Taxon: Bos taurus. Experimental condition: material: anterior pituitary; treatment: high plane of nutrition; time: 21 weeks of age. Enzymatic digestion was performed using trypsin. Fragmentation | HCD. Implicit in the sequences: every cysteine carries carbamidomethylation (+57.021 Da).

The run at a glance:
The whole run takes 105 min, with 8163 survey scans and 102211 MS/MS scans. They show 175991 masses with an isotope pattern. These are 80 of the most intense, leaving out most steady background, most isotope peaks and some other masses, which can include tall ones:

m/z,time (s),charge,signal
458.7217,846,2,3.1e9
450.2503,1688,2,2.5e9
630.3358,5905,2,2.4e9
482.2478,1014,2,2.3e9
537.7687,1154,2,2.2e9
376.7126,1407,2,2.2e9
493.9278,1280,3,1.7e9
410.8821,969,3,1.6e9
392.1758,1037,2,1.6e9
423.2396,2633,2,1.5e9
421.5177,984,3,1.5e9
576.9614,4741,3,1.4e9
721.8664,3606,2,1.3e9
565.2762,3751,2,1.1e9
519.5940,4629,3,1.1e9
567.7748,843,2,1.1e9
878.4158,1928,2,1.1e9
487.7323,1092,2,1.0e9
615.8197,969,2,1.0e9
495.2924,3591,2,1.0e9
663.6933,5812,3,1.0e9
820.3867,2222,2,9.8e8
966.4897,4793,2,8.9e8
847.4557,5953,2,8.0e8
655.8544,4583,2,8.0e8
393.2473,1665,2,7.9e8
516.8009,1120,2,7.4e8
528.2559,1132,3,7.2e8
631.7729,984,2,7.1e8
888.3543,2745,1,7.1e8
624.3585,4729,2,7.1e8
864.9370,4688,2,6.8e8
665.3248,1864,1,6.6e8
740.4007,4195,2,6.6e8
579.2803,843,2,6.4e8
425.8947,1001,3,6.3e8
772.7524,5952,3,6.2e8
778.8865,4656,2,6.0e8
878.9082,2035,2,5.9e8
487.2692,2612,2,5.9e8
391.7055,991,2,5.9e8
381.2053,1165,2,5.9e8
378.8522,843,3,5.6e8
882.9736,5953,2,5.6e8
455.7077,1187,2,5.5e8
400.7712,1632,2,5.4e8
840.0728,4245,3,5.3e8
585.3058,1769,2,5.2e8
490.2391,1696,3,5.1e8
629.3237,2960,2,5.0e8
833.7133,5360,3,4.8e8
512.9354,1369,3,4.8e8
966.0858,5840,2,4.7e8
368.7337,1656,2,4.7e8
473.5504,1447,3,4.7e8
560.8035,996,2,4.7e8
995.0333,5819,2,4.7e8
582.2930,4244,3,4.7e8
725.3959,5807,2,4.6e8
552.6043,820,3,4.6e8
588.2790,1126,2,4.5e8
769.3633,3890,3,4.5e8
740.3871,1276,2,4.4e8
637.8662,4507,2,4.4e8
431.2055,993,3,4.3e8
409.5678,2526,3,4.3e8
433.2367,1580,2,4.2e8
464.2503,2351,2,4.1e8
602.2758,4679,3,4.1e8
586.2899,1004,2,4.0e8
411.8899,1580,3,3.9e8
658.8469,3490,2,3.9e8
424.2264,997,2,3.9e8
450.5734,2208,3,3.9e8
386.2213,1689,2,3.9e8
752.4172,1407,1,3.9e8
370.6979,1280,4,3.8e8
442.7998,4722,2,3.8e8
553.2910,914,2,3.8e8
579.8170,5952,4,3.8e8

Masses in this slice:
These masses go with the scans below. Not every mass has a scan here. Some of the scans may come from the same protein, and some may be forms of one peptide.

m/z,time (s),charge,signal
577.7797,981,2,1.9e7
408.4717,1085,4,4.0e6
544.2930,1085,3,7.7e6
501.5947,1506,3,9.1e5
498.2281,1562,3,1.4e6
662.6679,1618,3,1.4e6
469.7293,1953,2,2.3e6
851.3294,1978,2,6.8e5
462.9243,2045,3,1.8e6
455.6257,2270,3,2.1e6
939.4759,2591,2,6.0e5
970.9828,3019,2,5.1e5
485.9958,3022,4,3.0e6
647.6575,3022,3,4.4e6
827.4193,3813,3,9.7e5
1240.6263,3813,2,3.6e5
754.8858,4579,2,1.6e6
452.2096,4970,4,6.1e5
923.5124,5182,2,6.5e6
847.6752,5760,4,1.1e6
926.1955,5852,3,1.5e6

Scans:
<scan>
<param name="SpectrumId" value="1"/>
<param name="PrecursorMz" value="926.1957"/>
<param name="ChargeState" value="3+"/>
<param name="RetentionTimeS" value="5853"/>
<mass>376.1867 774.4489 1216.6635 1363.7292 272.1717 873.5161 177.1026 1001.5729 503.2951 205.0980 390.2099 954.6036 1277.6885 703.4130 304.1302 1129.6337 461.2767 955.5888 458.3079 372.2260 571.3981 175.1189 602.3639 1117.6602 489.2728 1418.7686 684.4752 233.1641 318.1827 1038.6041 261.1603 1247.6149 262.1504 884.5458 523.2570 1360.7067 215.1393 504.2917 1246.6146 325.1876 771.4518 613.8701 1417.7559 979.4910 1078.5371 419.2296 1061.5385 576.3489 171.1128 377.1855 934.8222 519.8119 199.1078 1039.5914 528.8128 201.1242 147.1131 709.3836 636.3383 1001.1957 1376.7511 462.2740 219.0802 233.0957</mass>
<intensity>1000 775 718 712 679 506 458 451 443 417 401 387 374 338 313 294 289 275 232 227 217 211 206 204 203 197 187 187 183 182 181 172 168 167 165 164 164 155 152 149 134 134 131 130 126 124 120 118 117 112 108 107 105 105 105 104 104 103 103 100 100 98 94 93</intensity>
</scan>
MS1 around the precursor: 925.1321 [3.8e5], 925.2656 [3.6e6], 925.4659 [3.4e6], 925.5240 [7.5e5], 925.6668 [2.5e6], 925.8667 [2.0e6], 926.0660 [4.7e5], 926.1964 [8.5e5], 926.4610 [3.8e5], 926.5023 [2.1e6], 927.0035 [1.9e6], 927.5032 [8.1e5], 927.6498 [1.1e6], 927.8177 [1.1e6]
Rank 1: RIAYPLGLATLGATVCYPVQSVIIAK selected as M+2 (fairly high, 90%)
From: MICOS complex subunit MIC27 (APOL, Q3SZ27)
Peak assignments: 147.1131 is y1; 954.6036 is y9; 1117.6602 is y10; 1277.6885 is y11; 1376.7511 is y12; 504.2917 is b4; 771.4518 is b7; 884.5458 is b8; 955.5888 is b9; 528.8128 is b10++; 613.8701 is b12++; 201.1242 is y2-NH3; 1038.6041 is b10-H2O; 1039.5914 is b10-NH3; 519.8119 is b10-H2O++; 576.3489 is b11-H2O++

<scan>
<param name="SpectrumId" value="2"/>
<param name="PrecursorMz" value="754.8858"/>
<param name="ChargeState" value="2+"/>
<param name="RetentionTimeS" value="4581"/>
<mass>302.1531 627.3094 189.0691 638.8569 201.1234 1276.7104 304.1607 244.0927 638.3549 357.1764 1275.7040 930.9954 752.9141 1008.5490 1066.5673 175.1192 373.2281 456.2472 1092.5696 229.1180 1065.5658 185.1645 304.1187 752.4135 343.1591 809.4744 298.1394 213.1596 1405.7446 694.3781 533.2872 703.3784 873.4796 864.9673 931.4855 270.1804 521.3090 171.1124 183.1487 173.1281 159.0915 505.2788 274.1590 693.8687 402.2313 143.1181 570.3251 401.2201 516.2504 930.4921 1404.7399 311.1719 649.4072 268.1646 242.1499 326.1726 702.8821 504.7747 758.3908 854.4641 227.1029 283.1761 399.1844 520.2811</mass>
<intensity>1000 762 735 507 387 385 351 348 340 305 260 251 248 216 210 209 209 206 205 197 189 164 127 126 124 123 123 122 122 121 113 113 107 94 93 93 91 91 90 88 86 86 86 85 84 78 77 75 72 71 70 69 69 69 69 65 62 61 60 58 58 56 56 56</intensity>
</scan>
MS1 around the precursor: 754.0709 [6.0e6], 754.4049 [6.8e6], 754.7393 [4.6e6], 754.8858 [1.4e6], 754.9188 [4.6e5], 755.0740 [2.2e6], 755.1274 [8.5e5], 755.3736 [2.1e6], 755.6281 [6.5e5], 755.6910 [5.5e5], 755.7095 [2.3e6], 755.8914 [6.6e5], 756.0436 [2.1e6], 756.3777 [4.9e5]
Rank 1: DLSTPAQYILMEK (fairly high, 90%)
From: Ras-related protein Rab-34 (RAB34, A0A3Q1LX70)
Peak assignments: 520.2811 is y4; 1092.5696 is y9; 229.1180 is b2; 298.1394 is b3-H2O; 399.1844 is b4-H2O; 201.1234 is a2
Apparently also in the isolation window: MGLVDQLVEPLGPGVKPPEER (3+), giving 175.1192 is y1; 189.0691 is b2; 302.1531 is b3; 304.1607 is y2; 401.2201 is b4; 516.2504 is b5; 627.3094 is y5; 1008.5490 is y9; 1065.5658 is y10; 1275.7040 is y12; 1404.7399 is y13

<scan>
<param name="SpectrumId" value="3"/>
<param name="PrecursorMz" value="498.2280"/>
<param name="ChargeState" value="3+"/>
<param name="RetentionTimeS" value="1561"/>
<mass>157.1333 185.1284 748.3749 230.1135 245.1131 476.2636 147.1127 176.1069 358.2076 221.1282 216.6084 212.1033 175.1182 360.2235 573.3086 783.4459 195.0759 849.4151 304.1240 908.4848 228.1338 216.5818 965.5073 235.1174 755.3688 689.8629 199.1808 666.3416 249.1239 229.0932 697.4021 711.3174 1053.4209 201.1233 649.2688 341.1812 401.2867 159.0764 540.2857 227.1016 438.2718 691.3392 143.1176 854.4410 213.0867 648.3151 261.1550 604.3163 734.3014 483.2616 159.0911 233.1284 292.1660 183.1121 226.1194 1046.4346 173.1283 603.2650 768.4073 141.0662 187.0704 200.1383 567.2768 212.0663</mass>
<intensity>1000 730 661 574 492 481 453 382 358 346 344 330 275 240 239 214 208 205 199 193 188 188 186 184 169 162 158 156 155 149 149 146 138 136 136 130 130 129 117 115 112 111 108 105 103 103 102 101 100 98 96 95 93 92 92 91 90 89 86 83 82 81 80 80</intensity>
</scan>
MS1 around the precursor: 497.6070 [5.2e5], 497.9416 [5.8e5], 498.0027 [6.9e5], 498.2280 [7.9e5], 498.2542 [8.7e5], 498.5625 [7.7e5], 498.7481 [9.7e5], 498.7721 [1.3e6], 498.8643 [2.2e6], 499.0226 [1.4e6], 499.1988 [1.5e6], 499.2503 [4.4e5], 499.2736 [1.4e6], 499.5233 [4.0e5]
Rank 1: AGEEDHVYSFPNK (fairly high, 85%); or anything else (very low, 15%)
From: Paxillin (PXN, A0AAA9SQ71)
Peak assignments: 147.1127 is y1; 261.1550 is y2; 358.2076 is y3; 755.3688 is y6; 854.4410 is y7; 711.3174 is y12++; 341.1812 is y3-NH3; 230.1135 is a3

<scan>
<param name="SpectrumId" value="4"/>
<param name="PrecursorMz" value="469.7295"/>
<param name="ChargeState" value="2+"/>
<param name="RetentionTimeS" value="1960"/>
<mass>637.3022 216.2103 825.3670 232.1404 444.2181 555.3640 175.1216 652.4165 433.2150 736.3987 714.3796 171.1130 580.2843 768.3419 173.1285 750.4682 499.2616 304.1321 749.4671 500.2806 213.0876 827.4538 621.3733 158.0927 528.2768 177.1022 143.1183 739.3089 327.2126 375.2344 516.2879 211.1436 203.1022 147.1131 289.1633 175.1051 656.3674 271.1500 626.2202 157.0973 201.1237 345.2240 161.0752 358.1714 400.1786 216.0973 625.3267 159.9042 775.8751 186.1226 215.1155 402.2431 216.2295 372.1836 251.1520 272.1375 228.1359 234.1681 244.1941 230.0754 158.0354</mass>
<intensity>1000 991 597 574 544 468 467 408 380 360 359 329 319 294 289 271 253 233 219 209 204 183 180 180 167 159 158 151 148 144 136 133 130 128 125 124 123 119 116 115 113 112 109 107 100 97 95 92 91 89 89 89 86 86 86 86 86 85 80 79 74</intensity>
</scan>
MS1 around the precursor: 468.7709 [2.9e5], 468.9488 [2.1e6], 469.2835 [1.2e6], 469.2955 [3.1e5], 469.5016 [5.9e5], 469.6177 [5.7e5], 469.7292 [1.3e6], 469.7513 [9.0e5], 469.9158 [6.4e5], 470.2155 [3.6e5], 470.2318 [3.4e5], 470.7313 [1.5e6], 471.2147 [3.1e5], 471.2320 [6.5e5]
Rank 1: LGMGFGNSR (high, 99%)
From: ADP-ribosylation factor GTPase-activating protein 3 (ARFGAP3, Q17R07)
Peak assignments: 175.1216 is y1; 433.2150 is y4; 580.2843 is y5; 637.3022 is y6; 768.3419 is y7; 825.3670 is y8; 171.1130 is b2; 158.0927 is y1-NH3; 143.1183 is a2
Apparently also in the isolation window: KGGDGIKPPPIIGR (3+), giving 186.1226 is b2; 232.1404 is y2; 345.2240 is y3; 358.1714 is b4; 528.2768 is b6; 555.3640 is y5; 652.4165 is y6; 749.4671 is y7

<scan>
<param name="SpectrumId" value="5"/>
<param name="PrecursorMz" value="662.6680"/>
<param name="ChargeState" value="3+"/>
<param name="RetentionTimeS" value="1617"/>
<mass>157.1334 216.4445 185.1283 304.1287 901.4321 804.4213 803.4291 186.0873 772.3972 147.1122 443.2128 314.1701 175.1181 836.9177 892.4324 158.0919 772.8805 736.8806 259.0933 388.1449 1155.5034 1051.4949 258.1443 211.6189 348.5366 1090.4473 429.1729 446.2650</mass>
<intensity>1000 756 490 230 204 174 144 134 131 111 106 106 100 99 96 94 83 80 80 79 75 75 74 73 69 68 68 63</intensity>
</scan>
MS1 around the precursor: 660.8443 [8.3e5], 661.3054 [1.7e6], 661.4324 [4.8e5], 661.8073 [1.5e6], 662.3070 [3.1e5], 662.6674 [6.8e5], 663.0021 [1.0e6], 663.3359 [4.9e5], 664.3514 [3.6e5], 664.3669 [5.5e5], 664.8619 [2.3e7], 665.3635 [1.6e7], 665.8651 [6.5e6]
Rank 1: ALEEALEAREEAERQNK (fairly high, 90%)
From: Myosin-10 (MYH10, Q27991)
Peak assignments: 147.1122 is y1; 736.8806 is y12++; 772.3972 is y13++; 836.9177 is y14++; 901.4321 is y15++; 185.1283 is b2; 314.1701 is b3; 443.2128 is b4; 892.4324 is y15-H2O++; 157.1334 is a2; 259.0933 is int(EE)

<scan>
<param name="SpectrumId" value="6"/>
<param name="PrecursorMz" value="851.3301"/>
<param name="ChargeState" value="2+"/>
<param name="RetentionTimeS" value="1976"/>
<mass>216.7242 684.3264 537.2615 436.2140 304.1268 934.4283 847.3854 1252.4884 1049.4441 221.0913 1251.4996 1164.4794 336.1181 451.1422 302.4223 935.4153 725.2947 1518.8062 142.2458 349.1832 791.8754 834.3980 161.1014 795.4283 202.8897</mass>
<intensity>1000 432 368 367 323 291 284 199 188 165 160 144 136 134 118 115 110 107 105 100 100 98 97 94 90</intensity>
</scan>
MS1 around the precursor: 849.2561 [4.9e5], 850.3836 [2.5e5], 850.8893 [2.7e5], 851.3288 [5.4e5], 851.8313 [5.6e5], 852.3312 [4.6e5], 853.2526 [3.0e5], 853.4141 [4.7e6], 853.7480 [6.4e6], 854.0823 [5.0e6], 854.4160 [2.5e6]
Rank 1: YGDDSDDSYFTSSSR (high, 99%)
From: ADP-ribosylation factor GTPase-activating protein 3 (ARFGAP3, Q17R07)
Peak assignments: 349.1832 is y3; 436.2140 is y4; 537.2615 is y5; 684.3264 is y6; 847.3854 is y7; 934.4283 is y8; 1049.4441 is y9; 1164.4794 is y10; 1251.4996 is y11; 221.0913 is b2; 336.1181 is b3; 451.1422 is b4

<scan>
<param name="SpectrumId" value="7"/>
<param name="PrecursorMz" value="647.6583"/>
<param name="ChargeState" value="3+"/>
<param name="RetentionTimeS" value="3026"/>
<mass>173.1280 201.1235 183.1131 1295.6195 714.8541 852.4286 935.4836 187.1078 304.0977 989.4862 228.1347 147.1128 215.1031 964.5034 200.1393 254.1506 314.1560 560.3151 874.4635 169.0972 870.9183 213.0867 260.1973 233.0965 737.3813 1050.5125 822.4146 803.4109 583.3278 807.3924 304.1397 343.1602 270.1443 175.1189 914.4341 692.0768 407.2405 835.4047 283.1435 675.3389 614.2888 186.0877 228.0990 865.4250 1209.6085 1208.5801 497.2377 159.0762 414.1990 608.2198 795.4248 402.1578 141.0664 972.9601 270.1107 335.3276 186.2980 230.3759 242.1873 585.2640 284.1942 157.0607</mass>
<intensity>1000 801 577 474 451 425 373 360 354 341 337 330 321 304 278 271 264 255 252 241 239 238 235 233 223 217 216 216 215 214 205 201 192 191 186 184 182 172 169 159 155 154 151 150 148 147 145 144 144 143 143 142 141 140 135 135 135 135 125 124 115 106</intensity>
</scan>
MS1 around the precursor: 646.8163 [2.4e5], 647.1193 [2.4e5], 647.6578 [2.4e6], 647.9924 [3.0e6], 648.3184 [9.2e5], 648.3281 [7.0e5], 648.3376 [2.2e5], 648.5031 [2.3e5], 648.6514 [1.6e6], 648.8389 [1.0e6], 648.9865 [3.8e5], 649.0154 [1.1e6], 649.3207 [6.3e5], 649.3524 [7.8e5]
Rank 1: LSASSSISSADLFDEQRK (high, 99%)
From: ADP-ribosylation factor GTPase-activating protein 3 (ARFGAP3, Q17R07)
Peak assignments: 147.1128 is y1; 560.3151 is y4; 675.3389 is y5; 822.4146 is y6; 935.4836 is y7; 1050.5125 is y8; 1208.5801 is y10; 1295.6195 is y11; 835.4047 is y15++; 870.9183 is y16++; 914.4341 is y17++; 201.1235 is b2; 183.1131 is b2-H2O; 254.1506 is b3-H2O; 173.1280 is a2

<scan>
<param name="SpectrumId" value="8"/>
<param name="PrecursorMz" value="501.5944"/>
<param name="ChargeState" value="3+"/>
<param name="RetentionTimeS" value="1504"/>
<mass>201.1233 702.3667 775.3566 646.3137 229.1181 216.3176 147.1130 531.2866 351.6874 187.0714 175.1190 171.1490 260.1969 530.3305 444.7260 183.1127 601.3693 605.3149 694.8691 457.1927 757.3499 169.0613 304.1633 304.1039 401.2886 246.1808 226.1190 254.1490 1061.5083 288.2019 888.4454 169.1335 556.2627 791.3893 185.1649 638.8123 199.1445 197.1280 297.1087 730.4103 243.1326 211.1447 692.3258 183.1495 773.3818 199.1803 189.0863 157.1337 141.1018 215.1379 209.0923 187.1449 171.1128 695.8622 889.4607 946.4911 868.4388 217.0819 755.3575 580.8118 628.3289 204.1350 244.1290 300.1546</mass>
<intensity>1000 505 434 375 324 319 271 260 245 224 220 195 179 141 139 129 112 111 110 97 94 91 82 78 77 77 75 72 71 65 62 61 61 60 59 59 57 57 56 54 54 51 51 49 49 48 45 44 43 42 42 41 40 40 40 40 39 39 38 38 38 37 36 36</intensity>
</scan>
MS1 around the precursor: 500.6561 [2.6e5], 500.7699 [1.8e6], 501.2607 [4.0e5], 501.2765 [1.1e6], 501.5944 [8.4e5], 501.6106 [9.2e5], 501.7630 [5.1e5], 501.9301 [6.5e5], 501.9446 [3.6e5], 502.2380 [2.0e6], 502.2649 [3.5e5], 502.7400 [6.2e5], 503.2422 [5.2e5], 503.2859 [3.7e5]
Rank 1: VVDKDSEEAEIIR (high, 99%)
From: Poly [ADP-ribose] polymerase 1 (PARP1, P18493)
Peak assignments: 175.1190 is y1; 288.2019 is y2; 401.2886 is y3; 530.3305 is y4; 601.3693 is y5; 730.4103 is y6; 946.4911 is y8; 1061.5083 is y9; 199.1445 is b2; 755.3575 is b7-H2O; 171.1490 is a2
Apparently also in the isolation window: DLEDGGLER (2+), giving 229.1181 is b2; 304.1633 is y2; 531.2866 is y5; 646.3137 is y6; 775.3566 is y7; 888.4454 is y8

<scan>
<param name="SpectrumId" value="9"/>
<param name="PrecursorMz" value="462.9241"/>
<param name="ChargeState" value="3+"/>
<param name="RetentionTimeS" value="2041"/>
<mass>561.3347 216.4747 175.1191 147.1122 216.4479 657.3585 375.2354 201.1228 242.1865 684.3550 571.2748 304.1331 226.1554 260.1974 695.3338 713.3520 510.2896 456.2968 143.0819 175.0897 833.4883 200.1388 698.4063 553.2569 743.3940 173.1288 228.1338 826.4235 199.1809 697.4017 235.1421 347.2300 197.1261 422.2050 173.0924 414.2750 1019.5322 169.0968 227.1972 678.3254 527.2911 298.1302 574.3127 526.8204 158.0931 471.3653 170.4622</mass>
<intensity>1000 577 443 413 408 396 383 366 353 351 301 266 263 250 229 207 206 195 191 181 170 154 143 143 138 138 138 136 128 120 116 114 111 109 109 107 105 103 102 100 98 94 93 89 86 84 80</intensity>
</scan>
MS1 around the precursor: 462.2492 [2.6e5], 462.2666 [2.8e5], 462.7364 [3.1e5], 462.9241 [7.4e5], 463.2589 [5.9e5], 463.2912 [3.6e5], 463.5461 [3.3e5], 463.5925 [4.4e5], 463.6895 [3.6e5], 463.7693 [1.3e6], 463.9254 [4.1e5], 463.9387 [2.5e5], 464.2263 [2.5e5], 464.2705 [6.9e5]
Rank 1: AAPKEESIVSSLR (high, 99%)
From: ADP-ribosylation factor GTPase-activating protein 3 (ARFGAP3, Q17R07)
Peak assignments: 175.1191 is y1; 375.2354 is y3; 561.3347 is y5; 1019.5322 is y9; 574.3127 is y10++; 143.0819 is b2; 713.3520 is b7; 826.4235 is b8; 158.0931 is y1-NH3; 695.3338 is b7-H2O; 571.2748 is int(PKEES); 684.3550 is int(PKEESI)

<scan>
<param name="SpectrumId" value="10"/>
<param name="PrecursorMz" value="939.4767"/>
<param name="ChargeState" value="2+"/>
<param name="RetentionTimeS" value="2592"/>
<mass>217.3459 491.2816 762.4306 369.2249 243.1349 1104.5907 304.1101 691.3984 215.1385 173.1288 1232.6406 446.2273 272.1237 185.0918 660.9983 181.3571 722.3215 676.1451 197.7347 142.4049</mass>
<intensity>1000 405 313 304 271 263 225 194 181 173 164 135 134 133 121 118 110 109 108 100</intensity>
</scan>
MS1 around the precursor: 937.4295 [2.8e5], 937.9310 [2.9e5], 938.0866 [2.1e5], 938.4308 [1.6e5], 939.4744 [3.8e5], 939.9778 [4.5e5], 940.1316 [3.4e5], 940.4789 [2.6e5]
Rank 1: LETTSNQDNLASITATAK (fairly high, 90%)
From: Integrin alpha-6 (ITGA6, E1BFQ6)
Peak assignments: 491.2816 is y5; 691.3984 is y7; 762.4306 is y8; 1104.5907 is y11; 1232.6406 is y12; 243.1349 is b2; 215.1385 is a2

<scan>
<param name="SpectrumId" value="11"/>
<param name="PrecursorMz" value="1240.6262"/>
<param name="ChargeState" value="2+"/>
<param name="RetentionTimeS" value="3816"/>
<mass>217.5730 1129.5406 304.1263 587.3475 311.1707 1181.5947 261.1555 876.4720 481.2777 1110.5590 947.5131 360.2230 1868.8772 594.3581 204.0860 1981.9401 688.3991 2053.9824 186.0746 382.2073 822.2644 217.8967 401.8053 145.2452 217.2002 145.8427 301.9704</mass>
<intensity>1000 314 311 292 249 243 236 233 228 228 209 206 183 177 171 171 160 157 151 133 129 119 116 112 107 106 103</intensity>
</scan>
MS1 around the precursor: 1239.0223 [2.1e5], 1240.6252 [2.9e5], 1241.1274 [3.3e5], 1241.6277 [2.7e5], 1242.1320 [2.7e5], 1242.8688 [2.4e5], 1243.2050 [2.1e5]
Rank 1: TVGAVALDCQGNLAYATSTGGIVNK (fairly high, 90%)
From: Isoaspartyl peptidase/L-asparaginase (ASRGL1, Q32LE5)
Peak assignments: 261.1555 is y2; 360.2230 is y3; 587.3475 is y6; 688.3991 is y7; 876.4720 is y9; 947.5131 is y10; 1110.5590 is y11; 1181.5947 is y12; 1868.8772 is y18; 1981.9401 is y19; 311.1707 is b4-H2O; 481.2777 is b6-H2O; 594.3581 is b7-H2O

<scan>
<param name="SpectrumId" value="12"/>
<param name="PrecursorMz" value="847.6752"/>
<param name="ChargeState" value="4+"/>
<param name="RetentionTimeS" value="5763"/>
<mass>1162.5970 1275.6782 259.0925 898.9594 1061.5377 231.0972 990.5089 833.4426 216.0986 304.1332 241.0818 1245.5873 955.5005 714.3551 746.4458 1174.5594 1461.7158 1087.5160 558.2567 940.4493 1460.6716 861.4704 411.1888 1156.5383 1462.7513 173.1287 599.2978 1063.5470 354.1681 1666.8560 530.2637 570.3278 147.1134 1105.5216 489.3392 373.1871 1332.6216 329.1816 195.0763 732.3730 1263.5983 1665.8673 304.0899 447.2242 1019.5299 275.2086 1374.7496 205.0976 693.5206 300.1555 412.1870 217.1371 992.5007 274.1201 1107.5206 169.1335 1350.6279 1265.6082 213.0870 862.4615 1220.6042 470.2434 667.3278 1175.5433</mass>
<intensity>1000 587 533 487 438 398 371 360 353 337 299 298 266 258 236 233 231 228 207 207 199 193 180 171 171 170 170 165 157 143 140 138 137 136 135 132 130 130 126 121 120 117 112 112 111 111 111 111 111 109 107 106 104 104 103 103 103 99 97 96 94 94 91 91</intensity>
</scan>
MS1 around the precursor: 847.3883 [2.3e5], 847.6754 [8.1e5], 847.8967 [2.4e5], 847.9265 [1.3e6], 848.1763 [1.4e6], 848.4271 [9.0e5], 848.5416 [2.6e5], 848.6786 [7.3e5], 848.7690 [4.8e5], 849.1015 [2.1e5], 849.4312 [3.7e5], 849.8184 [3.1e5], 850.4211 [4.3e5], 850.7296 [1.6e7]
Rank 1: EELGFRPEFSASQLMGFSVLTAEDQETLKK (high, 99%)
From: a variant or close relative of Poly [ADP-ribose] polymerase 1 (PARP1, P18493)
Peak assignments: 147.1134 is y1; 275.2086 is y2; 489.3392 is y4; 746.4458 is y6; 861.4704 is y7; 990.5089 is y8; 1061.5377 is y9; 1162.5970 is y10; 1275.6782 is y11; 1374.7496 is y12; 1665.8673 is y15; 833.4426 is y15++; 898.9594 is y16++; 955.5005 is y17++; 1019.5299 is y18++; 259.0925 is b2; 732.3730 is b6; 1105.5216 is b9; 1263.5983 is b11; 1350.6279 is b12; 241.0818 is b2-H2O; 354.1681 is b3-H2O; 411.1888 is b4-H2O; 558.2567 is b5-H2O; 714.3551 is b6-H2O; 940.4493 is b8-H2O; 1087.5160 is b9-H2O; 1174.5594 is b10-H2O; 1175.5433 is b10-NH3; 1245.5873 is b11-H2O; 1332.6216 is b12-H2O; 1460.6716 is b13-H2O; 231.0972 is a2; 205.0976 is int(GF); 216.0986 is int(SQ); 300.1555 is int(ELG); 329.1816 is int(SQL); 447.2242 is int(ELGF)

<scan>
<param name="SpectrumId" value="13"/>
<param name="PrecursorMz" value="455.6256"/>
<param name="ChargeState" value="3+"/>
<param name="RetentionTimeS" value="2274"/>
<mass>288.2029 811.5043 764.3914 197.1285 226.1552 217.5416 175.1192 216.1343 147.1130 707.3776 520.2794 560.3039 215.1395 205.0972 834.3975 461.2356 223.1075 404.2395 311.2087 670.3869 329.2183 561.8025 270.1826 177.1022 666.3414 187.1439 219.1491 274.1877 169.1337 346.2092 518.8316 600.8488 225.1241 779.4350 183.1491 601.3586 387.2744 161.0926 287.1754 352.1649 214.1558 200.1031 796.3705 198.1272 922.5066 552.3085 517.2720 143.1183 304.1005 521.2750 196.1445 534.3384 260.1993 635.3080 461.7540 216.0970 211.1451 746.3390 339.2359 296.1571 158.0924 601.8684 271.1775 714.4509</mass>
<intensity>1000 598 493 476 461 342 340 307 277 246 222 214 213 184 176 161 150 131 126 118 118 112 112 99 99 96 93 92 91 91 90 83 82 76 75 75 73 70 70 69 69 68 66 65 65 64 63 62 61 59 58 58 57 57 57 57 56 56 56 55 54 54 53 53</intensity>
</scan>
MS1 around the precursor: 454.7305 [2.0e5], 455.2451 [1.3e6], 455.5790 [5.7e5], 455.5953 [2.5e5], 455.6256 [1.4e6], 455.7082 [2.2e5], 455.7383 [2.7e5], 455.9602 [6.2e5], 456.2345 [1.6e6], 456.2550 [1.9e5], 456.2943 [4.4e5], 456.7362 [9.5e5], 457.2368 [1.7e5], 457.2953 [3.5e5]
Rank 1: SKLPKPVQNLIK (high, 99%)
From: Poly [ADP-ribose] polymerase 1 (PARP1, P18493)
Peak assignments: 147.1130 is y1; 260.1993 is y2; 187.1439 is y3++; 714.4509 is y6; 811.5043 is y7; 518.8316 is y9++; 216.1343 is b2; 329.2183 is b3; 311.2087 is b3-H2O
Apparently also in the isolation window: FGFVDAQK (2+), giving 205.0972 is b2; 346.2092 is y3; 352.1649 is b3; 461.2356 is y4; 560.3039 is y5; 707.3776 is y6; 764.3914 is y7

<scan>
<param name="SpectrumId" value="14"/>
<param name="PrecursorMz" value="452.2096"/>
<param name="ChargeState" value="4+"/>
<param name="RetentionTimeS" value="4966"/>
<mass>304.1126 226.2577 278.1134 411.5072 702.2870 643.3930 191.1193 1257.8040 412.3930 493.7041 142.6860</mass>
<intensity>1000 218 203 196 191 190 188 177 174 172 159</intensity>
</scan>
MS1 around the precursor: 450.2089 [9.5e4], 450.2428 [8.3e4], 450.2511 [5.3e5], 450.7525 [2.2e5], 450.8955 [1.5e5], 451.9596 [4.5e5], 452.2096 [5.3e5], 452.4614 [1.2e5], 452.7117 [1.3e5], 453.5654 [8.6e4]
Rank 1: SPFFGYSIAGNM(ox)DLDR (low, 60%); or anything else (low, 40%)
From: Integrin alpha-6 (ITGA6, E1BFQ6), if the peptide is right
Peak assignments: nothing assigned

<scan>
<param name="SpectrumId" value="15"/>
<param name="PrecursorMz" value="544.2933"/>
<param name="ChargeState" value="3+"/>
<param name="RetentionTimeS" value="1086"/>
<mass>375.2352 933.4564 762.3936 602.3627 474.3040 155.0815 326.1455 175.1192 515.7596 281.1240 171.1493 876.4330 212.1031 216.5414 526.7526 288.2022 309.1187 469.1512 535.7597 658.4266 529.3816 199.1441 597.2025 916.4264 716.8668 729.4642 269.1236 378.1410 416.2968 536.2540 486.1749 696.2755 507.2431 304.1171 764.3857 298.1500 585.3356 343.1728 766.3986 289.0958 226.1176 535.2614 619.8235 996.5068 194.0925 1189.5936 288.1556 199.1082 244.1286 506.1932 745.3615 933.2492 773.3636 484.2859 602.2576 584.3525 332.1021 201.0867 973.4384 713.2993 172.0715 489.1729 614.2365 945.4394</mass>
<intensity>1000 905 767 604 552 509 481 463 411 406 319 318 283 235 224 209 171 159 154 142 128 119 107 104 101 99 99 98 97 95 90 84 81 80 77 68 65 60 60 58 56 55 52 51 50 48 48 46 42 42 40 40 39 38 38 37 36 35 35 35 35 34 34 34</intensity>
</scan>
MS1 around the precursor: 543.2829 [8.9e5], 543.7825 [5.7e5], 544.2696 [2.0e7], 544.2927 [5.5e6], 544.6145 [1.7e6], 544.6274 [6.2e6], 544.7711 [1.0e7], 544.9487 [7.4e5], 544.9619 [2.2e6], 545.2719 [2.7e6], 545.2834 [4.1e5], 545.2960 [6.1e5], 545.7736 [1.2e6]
Compared with scan 8, the neutral mass is about 128.10 Da heavier. Shared peaks include scan 8's b2. Moved by the same mass: scan 8's y2 to 416.2968 (y3 here), y3 to 529.3816 (y4 here), y4 to 658.4266 (y5 here), y5 to 729.4642 (y6 here), y9 to 1189.5936 (y10 here).
Rank 1: VVDKDSEEAEIIRK (fairly high, 90%)
From: Poly [ADP-ribose] polymerase 1 (PARP1, P18493)
Peak assignments: 416.2968 is y3; 529.3816 is y4; 658.4266 is y5; 729.4642 is y6; 1189.5936 is y10; 716.8668 is y12++; 766.3986 is y13++; 199.1441 is b2; 773.3636 is b7; 973.4384 is b9; 171.1493 is a2

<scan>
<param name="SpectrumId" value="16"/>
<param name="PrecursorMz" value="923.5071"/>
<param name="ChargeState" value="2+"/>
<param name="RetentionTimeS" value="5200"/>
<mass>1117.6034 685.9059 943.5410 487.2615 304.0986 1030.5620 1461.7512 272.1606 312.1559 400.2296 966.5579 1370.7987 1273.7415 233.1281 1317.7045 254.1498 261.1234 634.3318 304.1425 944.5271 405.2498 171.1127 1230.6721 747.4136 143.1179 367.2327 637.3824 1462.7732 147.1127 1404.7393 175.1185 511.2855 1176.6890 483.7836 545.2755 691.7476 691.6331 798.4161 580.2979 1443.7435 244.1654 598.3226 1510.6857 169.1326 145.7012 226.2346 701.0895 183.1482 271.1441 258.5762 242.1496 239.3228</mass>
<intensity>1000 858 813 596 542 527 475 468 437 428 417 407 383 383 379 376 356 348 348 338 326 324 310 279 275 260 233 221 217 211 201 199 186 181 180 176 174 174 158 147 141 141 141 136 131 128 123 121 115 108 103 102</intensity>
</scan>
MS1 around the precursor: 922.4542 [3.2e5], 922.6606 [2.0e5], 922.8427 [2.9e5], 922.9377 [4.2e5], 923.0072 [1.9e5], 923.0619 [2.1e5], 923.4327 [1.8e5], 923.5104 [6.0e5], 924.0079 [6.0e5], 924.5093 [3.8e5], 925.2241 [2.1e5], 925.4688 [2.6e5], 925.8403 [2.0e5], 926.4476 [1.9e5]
Rank 1: GLTLGSSLSSPVLFSPAGR (high, 99%)
From: Nuclear pore complex protein Nup133 (NUP133, F1MM55)
Peak assignments: 175.1185 is y1; 400.2296 is y4; 487.2615 is y5; 634.3318 is y6; 747.4136 is y7; 943.5410 is y9; 1030.5620 is y10; 1117.6034 is y11; 1230.6721 is y12; 1317.7045 is y13; 1404.7393 is y14; 1461.7512 is y15; 171.1127 is b2; 272.1606 is b3; 1443.7435 is y15-H2O; 254.1498 is b3-H2O; 367.2327 is b4-H2O; 511.2855 is b6-H2O; 598.3226 is b7-H2O; 143.1179 is a2; 244.1654 is a3

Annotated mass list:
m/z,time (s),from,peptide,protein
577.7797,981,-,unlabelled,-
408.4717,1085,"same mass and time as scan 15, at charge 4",VVDKDSEEAEIIRK,PARP1
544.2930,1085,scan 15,VVDKDSEEAEIIRK,PARP1
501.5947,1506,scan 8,VVDKDSEEAEIIR,PARP1
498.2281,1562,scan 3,AGEEDHVYSFPNK,PXN
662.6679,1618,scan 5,ALEEALEAREEAERQNK,MYH10
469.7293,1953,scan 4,LGMGFGNSR,ARFGAP3
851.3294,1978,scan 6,YGDDSDDSYFTSSSR,ARFGAP3
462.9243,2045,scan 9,AAPKEESIVSSLR,ARFGAP3
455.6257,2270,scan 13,SKLPKPVQNLIK,PARP1
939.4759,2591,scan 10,LETTSNQDNLASITATAK,ITGA6
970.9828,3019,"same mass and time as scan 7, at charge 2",LSASSSISSADLFDEQRK,ARFGAP3
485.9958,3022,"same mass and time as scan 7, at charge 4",LSASSSISSADLFDEQRK,ARFGAP3
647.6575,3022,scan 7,LSASSSISSADLFDEQRK,ARFGAP3
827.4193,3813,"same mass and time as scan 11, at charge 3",TVGAVALDCQGNLAYATSTGGIVNK,ASRGL1
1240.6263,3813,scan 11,TVGAVALDCQGNLAYATSTGGIVNK,ASRGL1
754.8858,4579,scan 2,DLSTPAQYILMEK,RAB34
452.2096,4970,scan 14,SPFFGYSIAGNM(ox)DLDR (uncertain),"ITGA6, if the peptide is right"
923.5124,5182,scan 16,GLTLGSSLSSPVLFSPAGR,NUP133
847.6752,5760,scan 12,EELGFRPEFSASQLMGFSVLTAEDQETLKK,a variant or close relative of PARP1
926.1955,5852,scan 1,RIAYPLGLATLGATVCYPVQSVIIAK selected as M+2,APOL

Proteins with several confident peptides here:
- Scans 4, 6, 7 and 9: 4 peptides of ADP-ribosylation factor GTPase-activating protein 3 (ARFGAP3, Q17R07). These scans cover residues 265-277, 306-314, 342-356 and 451-468 of its 517 residues.
- Scans 8, 12, 13 and 15: 4 peptides of Poly [ADP-ribose] polymerase 1 (PARP1, P18493) or of its close relatives.